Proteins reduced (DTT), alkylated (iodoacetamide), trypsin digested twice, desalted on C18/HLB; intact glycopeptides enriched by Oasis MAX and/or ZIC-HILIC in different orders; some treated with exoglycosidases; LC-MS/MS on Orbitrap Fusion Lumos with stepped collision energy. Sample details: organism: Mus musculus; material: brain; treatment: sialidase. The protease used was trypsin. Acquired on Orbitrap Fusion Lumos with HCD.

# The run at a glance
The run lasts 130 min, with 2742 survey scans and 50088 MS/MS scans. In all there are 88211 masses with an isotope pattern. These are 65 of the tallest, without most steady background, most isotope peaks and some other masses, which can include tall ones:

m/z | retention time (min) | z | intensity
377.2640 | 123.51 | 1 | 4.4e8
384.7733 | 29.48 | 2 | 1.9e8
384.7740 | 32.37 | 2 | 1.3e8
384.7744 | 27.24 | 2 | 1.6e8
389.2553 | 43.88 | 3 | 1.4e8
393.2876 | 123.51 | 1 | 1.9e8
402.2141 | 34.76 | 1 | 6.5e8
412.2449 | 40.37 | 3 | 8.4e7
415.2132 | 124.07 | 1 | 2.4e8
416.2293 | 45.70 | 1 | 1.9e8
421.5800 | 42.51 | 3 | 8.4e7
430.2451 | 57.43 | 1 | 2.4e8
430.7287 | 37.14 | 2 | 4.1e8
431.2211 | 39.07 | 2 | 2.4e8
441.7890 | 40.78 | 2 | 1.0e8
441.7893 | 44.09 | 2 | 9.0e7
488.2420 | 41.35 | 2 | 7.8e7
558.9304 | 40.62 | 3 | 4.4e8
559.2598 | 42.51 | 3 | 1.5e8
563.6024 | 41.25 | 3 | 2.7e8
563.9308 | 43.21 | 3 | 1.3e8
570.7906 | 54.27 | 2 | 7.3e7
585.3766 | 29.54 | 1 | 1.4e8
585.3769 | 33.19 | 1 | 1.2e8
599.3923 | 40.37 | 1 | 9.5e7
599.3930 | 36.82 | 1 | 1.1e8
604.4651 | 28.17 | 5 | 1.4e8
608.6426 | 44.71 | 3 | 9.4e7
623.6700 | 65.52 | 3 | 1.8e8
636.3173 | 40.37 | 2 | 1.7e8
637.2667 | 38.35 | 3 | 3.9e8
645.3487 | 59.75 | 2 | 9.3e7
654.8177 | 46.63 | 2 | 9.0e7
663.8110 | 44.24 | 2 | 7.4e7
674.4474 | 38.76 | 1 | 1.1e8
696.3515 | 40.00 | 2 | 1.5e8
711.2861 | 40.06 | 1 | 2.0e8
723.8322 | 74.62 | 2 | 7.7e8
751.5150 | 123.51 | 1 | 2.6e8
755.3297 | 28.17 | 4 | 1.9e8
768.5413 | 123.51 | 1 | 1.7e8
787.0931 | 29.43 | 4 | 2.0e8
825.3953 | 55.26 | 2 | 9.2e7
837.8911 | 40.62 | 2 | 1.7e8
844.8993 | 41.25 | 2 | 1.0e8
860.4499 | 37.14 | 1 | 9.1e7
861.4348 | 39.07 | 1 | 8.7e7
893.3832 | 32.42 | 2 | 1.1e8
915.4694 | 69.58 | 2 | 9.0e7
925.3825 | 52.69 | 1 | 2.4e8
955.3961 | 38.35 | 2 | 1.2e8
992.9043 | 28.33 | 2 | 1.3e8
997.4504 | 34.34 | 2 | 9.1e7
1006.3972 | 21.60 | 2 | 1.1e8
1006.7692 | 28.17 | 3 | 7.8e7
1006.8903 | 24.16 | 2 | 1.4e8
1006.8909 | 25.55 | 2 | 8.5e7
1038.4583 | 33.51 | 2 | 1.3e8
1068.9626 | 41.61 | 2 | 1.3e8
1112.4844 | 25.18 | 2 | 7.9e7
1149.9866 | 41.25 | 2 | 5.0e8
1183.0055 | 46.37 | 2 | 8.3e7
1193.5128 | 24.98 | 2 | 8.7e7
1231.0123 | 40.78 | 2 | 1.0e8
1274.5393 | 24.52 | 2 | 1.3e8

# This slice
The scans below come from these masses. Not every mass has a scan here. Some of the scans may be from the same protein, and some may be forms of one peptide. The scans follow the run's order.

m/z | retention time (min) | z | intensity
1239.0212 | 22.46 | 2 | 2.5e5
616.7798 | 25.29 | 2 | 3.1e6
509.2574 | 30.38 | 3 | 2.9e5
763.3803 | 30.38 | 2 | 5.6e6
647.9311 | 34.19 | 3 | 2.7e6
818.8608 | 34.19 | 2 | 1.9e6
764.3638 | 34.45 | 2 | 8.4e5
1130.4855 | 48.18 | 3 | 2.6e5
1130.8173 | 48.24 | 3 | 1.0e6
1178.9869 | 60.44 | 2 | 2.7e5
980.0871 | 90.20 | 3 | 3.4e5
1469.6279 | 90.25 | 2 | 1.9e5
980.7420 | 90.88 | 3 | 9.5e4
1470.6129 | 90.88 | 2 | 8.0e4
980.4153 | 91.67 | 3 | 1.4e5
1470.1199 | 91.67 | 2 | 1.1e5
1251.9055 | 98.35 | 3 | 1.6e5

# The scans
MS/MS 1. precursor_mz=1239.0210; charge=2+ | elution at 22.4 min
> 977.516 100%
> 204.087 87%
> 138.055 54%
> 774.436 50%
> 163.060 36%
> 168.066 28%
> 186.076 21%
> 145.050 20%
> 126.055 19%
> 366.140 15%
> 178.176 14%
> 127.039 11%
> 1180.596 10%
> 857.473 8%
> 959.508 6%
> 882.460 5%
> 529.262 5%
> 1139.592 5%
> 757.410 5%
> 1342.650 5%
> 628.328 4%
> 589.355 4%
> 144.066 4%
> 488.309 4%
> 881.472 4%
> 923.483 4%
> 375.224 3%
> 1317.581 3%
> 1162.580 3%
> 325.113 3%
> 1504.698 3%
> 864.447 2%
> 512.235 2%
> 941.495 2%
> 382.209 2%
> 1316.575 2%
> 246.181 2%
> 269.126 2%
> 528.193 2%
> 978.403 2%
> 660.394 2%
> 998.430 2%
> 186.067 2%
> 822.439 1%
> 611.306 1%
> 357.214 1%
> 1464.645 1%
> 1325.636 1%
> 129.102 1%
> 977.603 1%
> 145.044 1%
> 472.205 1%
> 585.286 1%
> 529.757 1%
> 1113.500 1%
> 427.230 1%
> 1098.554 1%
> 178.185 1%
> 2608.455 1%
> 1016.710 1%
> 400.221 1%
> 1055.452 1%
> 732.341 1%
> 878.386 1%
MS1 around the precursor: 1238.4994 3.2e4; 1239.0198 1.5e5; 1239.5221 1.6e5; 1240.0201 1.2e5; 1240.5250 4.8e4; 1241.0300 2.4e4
Rank 1: NATEIVK carrying about 1703 Da of N-glycan of unsettled composition
Reliability: 0.90
Protein: Mucin 12, cell surface associated (Muc12, A0A5F8MPQ6)
Annotation: 129.10: y1-H2O, 138.06: HexNAc fragment oxonium, 144.07: HexNAc fragment oxonium, 168.07: HexNAc-2H2O oxonium, 186.08: HexNAc-H2O oxonium, 204.09: HexNAc oxonium, 246.18: y2, 269.13: b3-H2O, 366.14: HexHexNAc oxonium, 488.31: y4, 512.24: b5-NH3, 528.19: Hex2HexNAc oxonium, 529.26: b5, 589.36: y5, 611.31: b6-NH3, 628.33: b6, 660.39: y6, 774.44: Y0, 977.52: Y1, 1180.60: Y2, 1342.65: Y3, 1504.70: Y4

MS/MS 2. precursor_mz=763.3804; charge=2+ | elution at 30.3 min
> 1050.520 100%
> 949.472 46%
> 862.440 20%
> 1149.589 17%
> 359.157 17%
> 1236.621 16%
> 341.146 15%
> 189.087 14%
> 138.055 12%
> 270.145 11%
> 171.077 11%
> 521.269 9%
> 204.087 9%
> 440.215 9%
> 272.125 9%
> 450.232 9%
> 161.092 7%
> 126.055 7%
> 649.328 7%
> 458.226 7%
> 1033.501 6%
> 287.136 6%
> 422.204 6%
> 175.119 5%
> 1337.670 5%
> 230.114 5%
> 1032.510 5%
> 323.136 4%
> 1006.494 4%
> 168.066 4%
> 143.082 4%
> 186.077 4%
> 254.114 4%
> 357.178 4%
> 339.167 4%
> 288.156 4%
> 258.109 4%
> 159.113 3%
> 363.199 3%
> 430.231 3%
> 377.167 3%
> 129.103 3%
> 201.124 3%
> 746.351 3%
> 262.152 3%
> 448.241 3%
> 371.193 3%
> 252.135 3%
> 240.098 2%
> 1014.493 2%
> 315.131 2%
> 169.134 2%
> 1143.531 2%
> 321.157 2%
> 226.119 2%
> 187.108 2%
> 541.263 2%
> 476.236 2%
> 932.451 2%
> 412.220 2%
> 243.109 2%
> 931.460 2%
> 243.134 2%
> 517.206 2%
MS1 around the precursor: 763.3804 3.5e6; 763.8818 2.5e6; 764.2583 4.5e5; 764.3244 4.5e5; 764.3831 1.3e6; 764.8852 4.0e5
Rank 1: TSTSVTSVNQASTSR
Reliability: 0.99
Protein: Gamma-aminobutyric acid type B receptor subunit 2 (Gabbr2, Q80T41)
Annotation: 159.11: SV-CO internal, 161.09: a2, 171.08: b2-H2O, 175.12: y1, 187.11: SV internal, 189.09: b2, 201.12: VT internal, 243.11: NQ internal, 262.15: y2, 270.15: TSV-H2O internal, 272.13: b3-H2O, 287.14: QAS internal, 288.16: TSV internal, 359.16: b4-H2O, 363.20: y3, 377.17: b4, 448.24: a5, 450.23: y4, 458.23: b5-H2O, 476.24: b5, 521.27: y5, 649.33: y6, 746.35: y7-NH3, 862.44: y8, 931.46: y9-H2O, 932.45: y9-NH3, 949.47: y9, 1032.51: y10-H2O, 1033.50: y10-NH3, 1050.52: y10, 1149.59: y11, 1236.62: y12, 1337.67: y13

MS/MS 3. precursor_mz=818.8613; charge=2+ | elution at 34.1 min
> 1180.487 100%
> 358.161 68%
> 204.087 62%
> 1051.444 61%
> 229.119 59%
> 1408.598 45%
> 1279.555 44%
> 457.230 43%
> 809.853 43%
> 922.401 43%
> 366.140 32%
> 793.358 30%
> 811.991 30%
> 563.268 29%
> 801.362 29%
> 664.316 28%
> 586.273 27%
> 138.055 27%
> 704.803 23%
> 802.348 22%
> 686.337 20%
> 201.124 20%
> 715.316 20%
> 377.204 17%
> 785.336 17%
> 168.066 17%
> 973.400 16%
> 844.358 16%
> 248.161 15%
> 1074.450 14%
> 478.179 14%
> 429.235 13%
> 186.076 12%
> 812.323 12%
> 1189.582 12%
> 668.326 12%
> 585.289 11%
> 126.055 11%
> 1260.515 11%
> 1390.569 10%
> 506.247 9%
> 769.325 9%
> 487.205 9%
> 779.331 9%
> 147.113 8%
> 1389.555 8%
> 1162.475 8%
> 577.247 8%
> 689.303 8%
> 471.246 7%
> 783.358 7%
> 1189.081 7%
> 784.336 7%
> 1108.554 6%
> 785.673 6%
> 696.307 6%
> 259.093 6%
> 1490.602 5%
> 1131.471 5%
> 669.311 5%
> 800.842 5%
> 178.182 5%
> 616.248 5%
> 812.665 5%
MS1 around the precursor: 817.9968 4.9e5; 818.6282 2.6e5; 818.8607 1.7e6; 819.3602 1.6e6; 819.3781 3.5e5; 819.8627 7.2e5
Rank 1: VEEVEEEETGEETK
Reliability: 0.99
Protein: Nucleosome assembly protein 1-like 1 (Nap1l1, P28656)
Annotation: 147.11: y1, 201.12: a2, 229.12: b2, 248.16: y2, 259.09: EE internal, 358.16: b3, 377.20: y3, 429.24: a4, 457.23: b4, 487.21: EEVE internal, 506.25: y4, 563.27: y5, 586.27: b5, 664.32: y6, 704.80: y12^2+, 715.32: b6, 769.33: y13^2+, 793.36: y7, 809.85: parent-H2O^2+, 844.36: b7, 922.40: y8, 973.40: b8, 1051.44: y9, 1074.45: b9, 1131.47: b10, 1162.48: y10-H2O, 1180.49: y10, 1260.52: b11, 1279.56: y11, 1389.56: b12, 1390.57: b12 M+1, 1408.60: y12, 1490.60: b13

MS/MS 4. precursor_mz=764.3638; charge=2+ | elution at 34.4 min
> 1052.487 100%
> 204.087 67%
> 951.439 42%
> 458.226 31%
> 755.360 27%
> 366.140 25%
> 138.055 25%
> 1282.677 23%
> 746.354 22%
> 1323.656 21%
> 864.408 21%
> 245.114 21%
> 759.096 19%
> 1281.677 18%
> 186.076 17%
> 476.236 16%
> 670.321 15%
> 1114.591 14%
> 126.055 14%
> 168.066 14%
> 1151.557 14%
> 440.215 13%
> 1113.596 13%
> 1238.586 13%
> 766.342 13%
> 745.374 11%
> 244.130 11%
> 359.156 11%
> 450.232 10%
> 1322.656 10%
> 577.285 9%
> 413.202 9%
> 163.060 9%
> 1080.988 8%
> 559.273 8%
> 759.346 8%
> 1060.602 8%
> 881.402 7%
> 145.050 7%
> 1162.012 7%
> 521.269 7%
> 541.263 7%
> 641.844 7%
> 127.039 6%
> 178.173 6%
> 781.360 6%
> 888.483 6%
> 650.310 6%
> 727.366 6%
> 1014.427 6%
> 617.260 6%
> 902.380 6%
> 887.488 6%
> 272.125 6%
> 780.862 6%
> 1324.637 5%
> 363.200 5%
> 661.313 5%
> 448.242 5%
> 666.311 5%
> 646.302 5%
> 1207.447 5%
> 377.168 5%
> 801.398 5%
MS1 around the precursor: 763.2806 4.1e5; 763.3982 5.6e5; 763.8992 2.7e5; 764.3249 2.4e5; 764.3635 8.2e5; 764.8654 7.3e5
Compared with scan 2, this peptide measures about 1.97 Da heavier. Recurring here: that scan's b4, b5, y3, y4 and y5. Moved by the same mass: scan 2's y8 to 864.41, y9 to 951.44, y10 to 1052.49, y11 to 1151.56, y12 to 1238.59.
Rank 1: TSTSVTSVN[Deamidated]Q[Deamidated]ASTSR
Reliability: 0.98
Protein: Gamma-aminobutyric acid type B receptor subunit 2 (Gabbr2, Q80T41)
Annotation: 272.13: b3-H2O, 359.16: b4-H2O, 363.20: y3, 377.17: b4, 448.24: a5, 450.23: y4, 458.23: b5-H2O, 476.24: b5, 521.27: y5, 559.27: b6-H2O, 577.29: b6, 646.30: b7-H2O, 650.31: y6, 661.31: y13-H2O^2+, 670.32: y13^2+, 745.37: b8-H2O, 755.36: parent-H2O^2+, 864.41: y8, 951.44: y9, 1052.49: y10, 1151.56: y11, 1238.59: y12

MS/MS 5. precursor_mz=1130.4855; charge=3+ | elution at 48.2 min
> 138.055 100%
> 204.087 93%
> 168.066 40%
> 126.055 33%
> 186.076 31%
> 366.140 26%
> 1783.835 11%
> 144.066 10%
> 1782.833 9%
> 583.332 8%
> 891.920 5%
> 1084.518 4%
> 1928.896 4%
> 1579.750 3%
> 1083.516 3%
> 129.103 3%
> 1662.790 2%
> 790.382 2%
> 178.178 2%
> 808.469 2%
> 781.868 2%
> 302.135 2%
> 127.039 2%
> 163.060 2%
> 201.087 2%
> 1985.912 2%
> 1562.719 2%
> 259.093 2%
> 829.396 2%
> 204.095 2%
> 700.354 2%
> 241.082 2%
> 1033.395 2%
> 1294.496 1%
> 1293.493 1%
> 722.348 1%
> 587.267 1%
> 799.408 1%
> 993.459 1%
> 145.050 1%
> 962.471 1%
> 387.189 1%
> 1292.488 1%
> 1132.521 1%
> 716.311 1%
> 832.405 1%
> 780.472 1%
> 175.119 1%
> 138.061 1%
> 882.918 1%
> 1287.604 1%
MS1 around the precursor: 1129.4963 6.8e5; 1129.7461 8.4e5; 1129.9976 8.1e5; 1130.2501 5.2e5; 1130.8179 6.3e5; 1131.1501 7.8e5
Rank 1: IQDFNYTDHTLGR carrying about 1810 Da of N-glycan of unsettled composition
Reliability: 0.90
Protein: Gamma-aminobutyric acid type B receptor subunit 2 (Gabbr2, Q80T41)
Annotation: 138.06: HexNAc fragment oxonium, 144.07: HexNAc fragment oxonium, 168.07: HexNAc-2H2O oxonium, 175.12: y1, 186.08: HexNAc-H2O oxonium, 204.09: HexNAc oxonium, 366.14: HexHexNAc oxonium, 583.33: y5, 790.38: Y0^2+, 799.41: y7, 891.92: Y1^2+, 962.47: y8, 993.46: Y2^2+, 1579.75: Y0, 1782.83: Y1, 1783.84: Y1 M+1, 1928.90: Y1+Fuc, 1985.91: Y2

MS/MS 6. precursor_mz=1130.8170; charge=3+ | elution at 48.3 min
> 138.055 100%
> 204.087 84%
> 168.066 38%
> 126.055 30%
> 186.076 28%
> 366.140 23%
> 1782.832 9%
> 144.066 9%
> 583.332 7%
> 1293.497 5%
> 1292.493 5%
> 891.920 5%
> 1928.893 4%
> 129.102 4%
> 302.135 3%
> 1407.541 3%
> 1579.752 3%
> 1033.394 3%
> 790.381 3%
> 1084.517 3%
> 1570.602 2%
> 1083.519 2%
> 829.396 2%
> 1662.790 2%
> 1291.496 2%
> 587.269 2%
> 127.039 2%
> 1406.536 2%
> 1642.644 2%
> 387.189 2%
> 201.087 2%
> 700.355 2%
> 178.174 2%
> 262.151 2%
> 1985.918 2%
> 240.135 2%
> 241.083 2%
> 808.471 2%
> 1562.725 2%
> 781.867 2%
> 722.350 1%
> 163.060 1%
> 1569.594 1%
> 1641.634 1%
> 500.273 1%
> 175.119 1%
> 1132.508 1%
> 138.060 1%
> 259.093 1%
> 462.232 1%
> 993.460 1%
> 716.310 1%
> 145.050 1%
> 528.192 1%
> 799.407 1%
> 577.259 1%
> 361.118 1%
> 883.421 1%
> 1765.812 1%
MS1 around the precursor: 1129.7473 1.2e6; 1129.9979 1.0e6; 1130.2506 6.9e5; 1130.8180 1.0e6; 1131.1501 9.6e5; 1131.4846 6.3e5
Rank 1: IQDFN[Glycan:HexNAc5Hex4Fuc1]YTDHTLGR via the M+1 peak
Reliability: 0.90
Protein: Gamma-aminobutyric acid type B receptor subunit 2 (Gabbr2, Q80T41)
Annotation: 138.06: HexNAc fragment oxonium, 144.07: HexNAc fragment oxonium, 168.07: HexNAc-2H2O oxonium, 175.12: y1, 186.08: HexNAc-H2O oxonium, 204.09: HexNAc oxonium, 366.14: HexHexNAc oxonium, 528.19: Hex2HexNAc oxonium, 583.33: y5, 790.38: Y0^2+, 799.41: y7, 891.92: Y1^2+, 993.46: Y2^2+, 1579.75: Y0, 1782.83: Y1, 1928.89: Y1+Fuc, 1985.92: Y2

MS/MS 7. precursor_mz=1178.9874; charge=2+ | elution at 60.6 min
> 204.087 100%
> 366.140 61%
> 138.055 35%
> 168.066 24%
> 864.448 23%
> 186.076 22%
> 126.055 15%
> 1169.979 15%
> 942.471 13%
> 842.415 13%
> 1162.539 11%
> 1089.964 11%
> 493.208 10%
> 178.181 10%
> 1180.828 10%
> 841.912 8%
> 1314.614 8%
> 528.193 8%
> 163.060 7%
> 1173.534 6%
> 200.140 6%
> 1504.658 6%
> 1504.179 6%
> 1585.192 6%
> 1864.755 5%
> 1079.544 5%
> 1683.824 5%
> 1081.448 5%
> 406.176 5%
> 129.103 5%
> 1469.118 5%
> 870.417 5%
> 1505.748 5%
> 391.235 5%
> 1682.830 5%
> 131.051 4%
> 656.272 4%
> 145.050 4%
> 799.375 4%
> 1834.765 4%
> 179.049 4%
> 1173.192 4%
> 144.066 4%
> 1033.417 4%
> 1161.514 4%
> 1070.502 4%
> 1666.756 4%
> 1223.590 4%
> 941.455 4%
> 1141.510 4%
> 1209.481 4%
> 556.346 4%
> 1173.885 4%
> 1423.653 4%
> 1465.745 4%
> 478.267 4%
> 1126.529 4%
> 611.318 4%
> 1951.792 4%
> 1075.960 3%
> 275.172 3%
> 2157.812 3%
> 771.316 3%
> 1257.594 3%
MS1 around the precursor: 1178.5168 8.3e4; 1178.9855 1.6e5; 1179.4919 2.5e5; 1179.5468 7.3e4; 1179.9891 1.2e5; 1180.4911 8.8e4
Rank 1: AKPDGAAGMAAEEEEDEYSGGLC[Carbamidomethyl]
Reliability: 0.99
Protein: Gamma-soluble NSF attachment protein (Napg, Q9CWZ7)
Annotation: 179.05: y1, 200.14: b2, 406.18: y4, 493.21: y5, 611.32: b7, 656.27: y6, 799.38: b9, 842.42: a10, 870.42: b10, 941.46: b11, 1033.42: b21^2+, 1070.50: b12, 1081.45: b22-NH3^2+, 1089.96: b22^2+, 1169.98: parent-H2O^2+, 1864.76: b18, 1951.79: b19, 2157.81: y21

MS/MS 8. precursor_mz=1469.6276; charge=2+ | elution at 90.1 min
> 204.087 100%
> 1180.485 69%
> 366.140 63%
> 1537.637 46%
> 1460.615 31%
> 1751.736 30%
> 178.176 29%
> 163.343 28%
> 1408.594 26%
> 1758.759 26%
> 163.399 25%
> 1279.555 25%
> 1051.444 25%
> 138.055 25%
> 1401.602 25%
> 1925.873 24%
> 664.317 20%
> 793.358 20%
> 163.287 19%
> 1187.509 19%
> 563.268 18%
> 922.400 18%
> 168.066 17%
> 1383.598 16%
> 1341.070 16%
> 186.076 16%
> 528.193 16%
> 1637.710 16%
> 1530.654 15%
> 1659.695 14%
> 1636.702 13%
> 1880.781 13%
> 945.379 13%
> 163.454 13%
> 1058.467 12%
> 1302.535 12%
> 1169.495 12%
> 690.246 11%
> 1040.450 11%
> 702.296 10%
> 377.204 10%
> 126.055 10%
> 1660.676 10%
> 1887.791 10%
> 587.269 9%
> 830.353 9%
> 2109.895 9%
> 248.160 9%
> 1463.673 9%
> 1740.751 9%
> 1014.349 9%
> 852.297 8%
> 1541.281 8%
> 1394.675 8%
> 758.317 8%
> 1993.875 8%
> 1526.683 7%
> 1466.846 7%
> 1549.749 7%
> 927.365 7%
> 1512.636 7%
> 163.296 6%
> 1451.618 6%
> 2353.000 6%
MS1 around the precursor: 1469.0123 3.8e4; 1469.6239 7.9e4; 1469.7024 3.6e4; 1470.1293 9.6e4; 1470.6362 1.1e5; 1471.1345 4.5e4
Against scan 3, this peptide measures about 1301.53 Da heavier. The peaks in common include scan 3's y5, y6, y7, y8, y9, y10, y11 and y12. Moved by the same mass: scan 3's b2 to 1530.65 (b13 here), b3 to 1659.70 (b14 here), b4 to 1758.76 (b15 here), b5 to 1887.79 (b16 here).
Rank 1: EQSELDQDLEDVEEVEEEETGEETK
Reliability: 0.99
Protein: Nucleosome assembly protein 1-like 1 (Nap1l1, P28656)
Annotation: 248.16: y2, 377.20: y3, 563.27: y5, 587.27: b5, 664.32: y6, 702.30: b6, 793.36: y7, 830.35: b7, 922.40: y8, 927.37: b8-H2O, 945.38: b8, 1040.45: b9-H2O, 1051.44: y9, 1058.47: b9, 1169.50: b10-H2O, 1180.49: y10, 1187.51: b10, 1279.56: y11, 1302.54: b11, 1341.07: y23^2+, 1383.60: b12-H2O, 1401.60: b12, 1408.59: y12, 1460.62: parent-H2O^2+, 1512.64: b13-H2O, 1530.65: b13, 1537.64: y13, 1636.70: y14, 1637.71: y14 M+1, 1659.70: b14, 1740.75: b15-H2O, 1751.74: y15, 1758.76: b15, 1880.78: y16, 1887.79: b16, 1993.88: y17

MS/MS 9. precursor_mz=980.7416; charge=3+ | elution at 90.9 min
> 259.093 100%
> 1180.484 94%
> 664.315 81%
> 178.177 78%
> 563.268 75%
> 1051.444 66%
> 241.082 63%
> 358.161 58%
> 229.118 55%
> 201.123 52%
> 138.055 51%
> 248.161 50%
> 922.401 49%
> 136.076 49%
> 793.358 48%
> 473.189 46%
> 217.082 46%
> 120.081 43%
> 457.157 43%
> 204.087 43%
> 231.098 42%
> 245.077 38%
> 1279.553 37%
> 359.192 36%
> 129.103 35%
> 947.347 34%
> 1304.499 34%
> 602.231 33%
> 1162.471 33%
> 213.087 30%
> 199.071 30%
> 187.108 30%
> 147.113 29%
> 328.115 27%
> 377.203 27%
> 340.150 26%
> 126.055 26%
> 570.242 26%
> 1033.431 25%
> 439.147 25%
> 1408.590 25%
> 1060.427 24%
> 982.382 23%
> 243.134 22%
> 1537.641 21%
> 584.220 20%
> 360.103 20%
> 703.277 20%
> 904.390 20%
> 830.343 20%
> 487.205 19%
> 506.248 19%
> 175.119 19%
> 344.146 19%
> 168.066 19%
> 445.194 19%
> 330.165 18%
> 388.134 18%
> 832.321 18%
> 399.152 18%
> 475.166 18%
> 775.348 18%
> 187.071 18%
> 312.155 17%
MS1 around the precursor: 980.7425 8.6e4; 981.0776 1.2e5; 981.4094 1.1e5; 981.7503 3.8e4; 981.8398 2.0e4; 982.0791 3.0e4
Against scan 8, this peptide measures about 1.96 Da heavier. Shared peaks include scan 8's y6, y7, y8, y9, y10, y11, y12 and y13. Shifted by that mass: scan 8's b7 to 832.32, b8 to 947.35, b9 to 1060.43, b11 to 1304.50.
Rank 1: EQ[Deamidated]SELDQ[Deamidated]DLEDVEEVEEEETGEETK
Reliability: 0.95
Protein: Nucleosome assembly protein 1-like 1 (Nap1l1, P28656)
Annotation: 129.10: y1-H2O, 147.11: y1, 187.07: GE internal, 199.07: Q[Deamidated]S-H2O internal, 201.12: LD-CO internal, 217.08: Q[Deamidated]S internal, 229.12: LD internal, 231.10: a2, 241.08: b2-H2O, 243.13: EL internal, 245.08: DQ[Deamidated] internal, 248.16: y2, 259.09: b2, 312.16: SEL-H2O internal, 328.12: b3-H2O, 330.17: SEL internal, 340.15: ELD-H2O internal, 344.15: EDV internal, 358.16: ELD internal, 359.19: y3-H2O, 360.10: DQ[Deamidated]D internal, 377.20: y3, 388.13: EEE internal, 445.19: SELD internal, 457.16: b4-H2O, 473.19: LDQ[Deamidated]D internal, 475.17: b4, 487.21: ELDQ[Deamidated] internal, 506.25: y4, 563.27: y5, 570.24: b5-H2O, 664.32: y6, 703.28: b6, 775.35: y7-H2O, 793.36: y7, 832.32: b7, 904.39: y8-H2O, 922.40: y8, 947.35: b8, 1033.43: y9-H2O, 1051.44: y9, 1060.43: b9, 1162.47: y10-H2O, 1180.48: y10, 1279.55: y11, 1304.50: b11, 1408.59: y12, 1537.64: y13

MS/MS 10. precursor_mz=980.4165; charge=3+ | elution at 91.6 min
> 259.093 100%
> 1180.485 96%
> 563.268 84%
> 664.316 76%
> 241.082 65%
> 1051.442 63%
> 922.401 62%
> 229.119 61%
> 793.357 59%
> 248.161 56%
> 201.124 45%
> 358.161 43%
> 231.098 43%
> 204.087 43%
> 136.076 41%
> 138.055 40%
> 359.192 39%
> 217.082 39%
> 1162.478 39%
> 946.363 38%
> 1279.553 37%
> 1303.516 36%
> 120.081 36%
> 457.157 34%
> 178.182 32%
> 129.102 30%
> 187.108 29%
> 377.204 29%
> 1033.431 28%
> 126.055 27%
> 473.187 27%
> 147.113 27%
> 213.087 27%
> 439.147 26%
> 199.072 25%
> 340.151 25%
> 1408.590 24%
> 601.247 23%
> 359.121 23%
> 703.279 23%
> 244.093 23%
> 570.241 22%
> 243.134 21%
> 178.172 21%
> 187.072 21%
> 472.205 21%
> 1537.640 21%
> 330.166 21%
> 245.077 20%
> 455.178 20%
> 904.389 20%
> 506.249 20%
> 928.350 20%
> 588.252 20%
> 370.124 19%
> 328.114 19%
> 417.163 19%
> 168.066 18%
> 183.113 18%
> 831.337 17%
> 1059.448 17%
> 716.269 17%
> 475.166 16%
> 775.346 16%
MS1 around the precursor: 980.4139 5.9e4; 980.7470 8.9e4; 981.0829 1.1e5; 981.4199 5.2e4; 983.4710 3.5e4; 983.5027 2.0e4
Relative to scan 9, this peptide measures about 0.98 Da lighter. The peaks in common include scan 9's y6, y7, y8, y9, y10, y11, y12 and y13. Moved by the same mass: that scan's b7 to 831.34, b8 to 946.36, b9 to 1059.45, b11 to 1303.52.
Rank 1: EQ[Deamidated]SELDQDLEDVEEVEEEETGEETK
Reliability: 0.95
Protein: Nucleosome assembly protein 1-like 1 (Nap1l1, P28656)
Annotation: 129.10: y1-H2O, 147.11: y1, 187.07: GE internal, 199.07: Q[Deamidated]S-H2O internal, 201.12: LD-CO internal, 217.08: Q[Deamidated]S internal, 229.12: LD internal, 231.10: a2, 241.08: b2-H2O, 243.13: EL internal, 244.09: DQ internal, 245.08: ED internal, 248.16: y2, 259.09: b2, 328.11: b3-H2O, 330.17: SEL internal, 340.15: ELD-H2O internal, 358.16: ELD internal, 359.12: DQD internal, 359.19: y3-H2O, 377.20: y3, 417.16: EETG internal, 457.16: b4-H2O, 472.21: LDQD internal, 473.19: DLED internal, 475.17: b4, 506.25: y4, 563.27: y5, 570.24: b5-H2O, 588.25: b5, 664.32: y6, 703.28: b6, 775.35: y7-H2O, 793.36: y7, 831.34: b7, 904.39: y8-H2O, 922.40: y8, 928.35: b8-H2O, 946.36: b8, 1033.43: y9-H2O, 1051.44: y9, 1059.45: b9, 1162.48: y10-H2O, 1180.49: y10, 1279.55: y11, 1303.52: b11, 1408.59: y12, 1537.64: y13

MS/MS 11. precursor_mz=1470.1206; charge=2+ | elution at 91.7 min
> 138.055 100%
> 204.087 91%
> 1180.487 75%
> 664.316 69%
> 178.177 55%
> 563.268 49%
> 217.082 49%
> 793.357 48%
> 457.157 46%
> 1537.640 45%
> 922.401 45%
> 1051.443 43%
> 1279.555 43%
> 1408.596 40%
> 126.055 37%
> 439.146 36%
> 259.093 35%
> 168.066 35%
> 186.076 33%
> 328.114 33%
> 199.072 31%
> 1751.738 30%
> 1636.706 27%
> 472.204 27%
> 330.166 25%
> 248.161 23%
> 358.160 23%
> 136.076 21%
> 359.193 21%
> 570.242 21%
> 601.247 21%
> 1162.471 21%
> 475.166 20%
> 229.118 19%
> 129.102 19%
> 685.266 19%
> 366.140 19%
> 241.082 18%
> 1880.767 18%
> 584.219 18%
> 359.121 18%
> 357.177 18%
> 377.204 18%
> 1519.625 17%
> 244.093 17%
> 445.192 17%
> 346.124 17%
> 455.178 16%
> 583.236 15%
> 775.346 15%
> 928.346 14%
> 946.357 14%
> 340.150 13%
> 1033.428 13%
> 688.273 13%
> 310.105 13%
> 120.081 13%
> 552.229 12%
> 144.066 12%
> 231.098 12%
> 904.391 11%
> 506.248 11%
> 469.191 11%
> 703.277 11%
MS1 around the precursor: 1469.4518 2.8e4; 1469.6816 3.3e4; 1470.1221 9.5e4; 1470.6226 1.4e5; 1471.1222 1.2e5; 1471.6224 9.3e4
Same neutral mass as scan 10, in a different charge state and at about the same time. Recurring here: that scan's y6, y7, y8, y9, y10, y11, y12 and y13.
Rank 1: EQ[Deamidated]SELDQDLEDVEEVEEEETGEETK
Reliability: 0.95
Protein: Nucleosome assembly protein 1-like 1 (Nap1l1, P28656)
Annotation: 129.10: y1-H2O, 199.07: Q[Deamidated]S-H2O internal, 217.08: Q[Deamidated]S internal, 229.12: LD internal, 231.10: a2, 241.08: b2-H2O, 244.09: DQ internal, 248.16: y2, 259.09: b2, 328.11: b3-H2O, 330.17: SEL internal, 340.15: ELD-H2O internal, 346.12: b3, 357.18: LDQ internal, 358.16: ELD internal, 359.12: DQD internal, 359.19: y3-H2O, 377.20: y3, 445.19: SELD internal, 457.16: b4-H2O, 472.20: LDQD internal, 475.17: b4, 506.25: y4, 563.27: y5, 570.24: b5-H2O, 664.32: y6, 685.27: b6-H2O, 703.28: b6, 775.35: y7-H2O, 793.36: y7, 904.39: y8-H2O, 922.40: y8, 928.35: b8-H2O, 946.36: b8, 1033.43: y9-H2O, 1051.44: y9, 1162.47: y10-H2O, 1180.49: y10, 1279.56: y11, 1408.60: y12, 1519.63: y13-H2O, 1537.64: y13, 1636.71: y14, 1751.74: y15, 1880.77: y16

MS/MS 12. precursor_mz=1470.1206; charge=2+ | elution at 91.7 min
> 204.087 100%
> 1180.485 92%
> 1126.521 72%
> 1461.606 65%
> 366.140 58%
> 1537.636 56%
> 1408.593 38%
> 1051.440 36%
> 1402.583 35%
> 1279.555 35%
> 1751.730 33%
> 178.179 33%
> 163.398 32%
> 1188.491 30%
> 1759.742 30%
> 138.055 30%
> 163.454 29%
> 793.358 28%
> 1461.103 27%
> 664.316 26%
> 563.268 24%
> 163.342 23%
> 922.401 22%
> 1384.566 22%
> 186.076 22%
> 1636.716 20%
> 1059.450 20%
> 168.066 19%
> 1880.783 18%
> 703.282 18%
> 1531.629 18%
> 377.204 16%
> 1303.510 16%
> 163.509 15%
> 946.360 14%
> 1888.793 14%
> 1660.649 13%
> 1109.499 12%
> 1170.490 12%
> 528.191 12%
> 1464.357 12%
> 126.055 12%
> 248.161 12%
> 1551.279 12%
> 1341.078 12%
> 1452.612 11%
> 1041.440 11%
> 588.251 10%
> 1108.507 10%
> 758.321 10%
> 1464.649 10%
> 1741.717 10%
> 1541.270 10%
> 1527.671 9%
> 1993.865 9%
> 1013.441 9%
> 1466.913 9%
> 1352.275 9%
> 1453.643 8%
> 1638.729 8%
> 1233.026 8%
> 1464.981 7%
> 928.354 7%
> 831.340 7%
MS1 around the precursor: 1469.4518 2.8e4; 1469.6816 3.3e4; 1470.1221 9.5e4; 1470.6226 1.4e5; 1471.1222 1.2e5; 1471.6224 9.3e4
Same precursor as scan 11 and at about the same time. Shared peaks include scan 11's y9, y10, y11, y12, y13, y14, y15 and y16.
Rank 1: EQ[Deamidated]SELDQDLEDVEEVEEEETGEETK
Reliability: 0.95
Protein: Nucleosome assembly protein 1-like 1 (Nap1l1, P28656)
Annotation: 248.16: y2, 377.20: y3, 563.27: y5, 588.25: b5, 664.32: y6, 703.28: b6, 793.36: y7, 831.34: b7, 922.40: y8, 928.35: b8-H2O, 946.36: b8, 1041.44: b9-H2O, 1051.44: y9, 1059.45: b9, 1170.49: b10-H2O, 1180.49: y10, 1188.49: b10, 1233.03: y21^2+, 1279.56: y11, 1303.51: b11, 1341.08: y23^2+, 1384.57: b12-H2O, 1402.58: b12, 1408.59: y12, 1461.10: parent-H2O^2+, 1461.61: parent-NH3^2+, 1531.63: b13, 1537.64: y13, 1636.72: y14, 1660.65: b14, 1741.72: b15-H2O, 1751.73: y15, 1759.74: b15, 1880.78: y16, 1888.79: b16, 1993.87: y17

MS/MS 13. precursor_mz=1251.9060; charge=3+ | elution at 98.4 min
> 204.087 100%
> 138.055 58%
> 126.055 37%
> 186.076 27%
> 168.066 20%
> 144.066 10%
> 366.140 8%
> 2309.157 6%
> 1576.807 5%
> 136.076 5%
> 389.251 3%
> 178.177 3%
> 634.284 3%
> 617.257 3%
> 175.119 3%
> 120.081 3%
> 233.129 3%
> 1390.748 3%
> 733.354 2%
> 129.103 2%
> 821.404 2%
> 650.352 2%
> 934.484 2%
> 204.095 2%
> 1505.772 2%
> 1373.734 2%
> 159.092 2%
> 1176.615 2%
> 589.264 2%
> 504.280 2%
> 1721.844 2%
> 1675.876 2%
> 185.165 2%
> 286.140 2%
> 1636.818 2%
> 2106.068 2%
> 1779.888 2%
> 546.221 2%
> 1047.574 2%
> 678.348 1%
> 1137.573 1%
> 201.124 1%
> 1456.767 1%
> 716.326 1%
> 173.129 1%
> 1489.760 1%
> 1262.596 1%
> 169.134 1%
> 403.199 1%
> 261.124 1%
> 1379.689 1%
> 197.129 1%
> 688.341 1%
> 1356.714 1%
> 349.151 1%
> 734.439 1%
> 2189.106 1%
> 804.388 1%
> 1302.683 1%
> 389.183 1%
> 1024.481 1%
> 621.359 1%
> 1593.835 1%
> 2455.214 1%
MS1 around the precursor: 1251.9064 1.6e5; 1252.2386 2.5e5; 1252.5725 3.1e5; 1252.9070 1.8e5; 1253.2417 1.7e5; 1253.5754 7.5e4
Rank 1: VGEYNAVADTLEIIN[Glycan:HexNAc5Hex3Fuc1]DTIR
Reliability: 0.90
Protein: Gamma-aminobutyric acid type B receptor subunit 2 (Gabbr2, Q80T41)
Annotation: 129.10: a2, 136.08: imm Y, 138.06: HexNAc fragment oxonium, 144.07: HexNAc fragment oxonium, 168.07: HexNAc-2H2O oxonium, 175.12: y1, 186.08: HexNAc-H2O oxonium, 204.09: HexNAc oxonium, 286.14: b3, 349.15: YNA internal, 366.14: HexHexNAc oxonium, 389.25: y3, 504.28: y4, 546.22: b5-NH3, 617.26: b6-NH3, 634.28: b6, 716.33: b7-NH3, 733.35: b7, 804.39: b8, 1262.60: b12, 1302.68: y11, 1356.71: y12-NH3, 1373.73: y12, 2106.07: Y0, 2309.16: Y1, 2455.21: Y1+Fuc

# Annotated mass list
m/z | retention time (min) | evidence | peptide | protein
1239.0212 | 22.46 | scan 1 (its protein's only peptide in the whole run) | NATEIVK with an N-glycan of about 1703 Da, composition not settled | Muc12 (rests on one peptide)
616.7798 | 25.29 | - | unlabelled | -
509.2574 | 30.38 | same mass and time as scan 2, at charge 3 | TSTSVTSVNQASTSR | Gabbr2
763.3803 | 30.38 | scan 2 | TSTSVTSVNQASTSR | Gabbr2
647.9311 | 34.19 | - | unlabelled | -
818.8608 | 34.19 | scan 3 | VEEVEEEETGEETK | Nap1l1
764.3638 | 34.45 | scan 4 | TSTSVTSVN[Deamidated]Q[Deamidated]ASTSR | Gabbr2
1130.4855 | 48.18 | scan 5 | IQDFNYTDHTLGR with an N-glycan of about 1810 Da, composition not settled | Gabbr2
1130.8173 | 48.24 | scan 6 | IQDFN[Glycan:HexNAc5Hex4Fuc1]YTDHTLGR via the M+1 peak | Gabbr2
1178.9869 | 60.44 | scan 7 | AKPDGAAGMAAEEEEDEYSGGLC[Carbamidomethyl] | Napg
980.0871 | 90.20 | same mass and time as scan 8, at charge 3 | EQSELDQDLEDVEEVEEEETGEETK | Nap1l1
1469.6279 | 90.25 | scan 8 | EQSELDQDLEDVEEVEEEETGEETK | Nap1l1
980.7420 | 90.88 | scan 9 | EQ[Deamidated]SELDQ[Deamidated]DLEDVEEVEEEETGEETK | Nap1l1
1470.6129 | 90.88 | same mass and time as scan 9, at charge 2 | EQ[Deamidated]SELDQ[Deamidated]DLEDVEEVEEEETGEETK | Nap1l1
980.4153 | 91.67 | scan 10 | EQ[Deamidated]SELDQDLEDVEEVEEEETGEETK | Nap1l1
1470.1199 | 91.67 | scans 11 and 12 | EQ[Deamidated]SELDQDLEDVEEVEEEETGEETK | Nap1l1
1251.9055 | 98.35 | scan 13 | VGEYNAVADTLEIIN[Glycan:HexNAc5Hex3Fuc1]DTIR | Gabbr2

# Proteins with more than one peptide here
- Scans 2, 4, 5, 6 and 13: 3 peptides of Gamma-aminobutyric acid type B receptor subunit 2 (Gabbr2, Q80T41). These scans cover residues 384-396, 438-456 and 772-786 of its 940 residues.
- Scans 3, 8, 9, 10, 11 and 12: 2 peptides of Nucleosome assembly protein 1-like 1 (Nap1l1, P28656). These scans cover residues 8-32 of its 391 residues.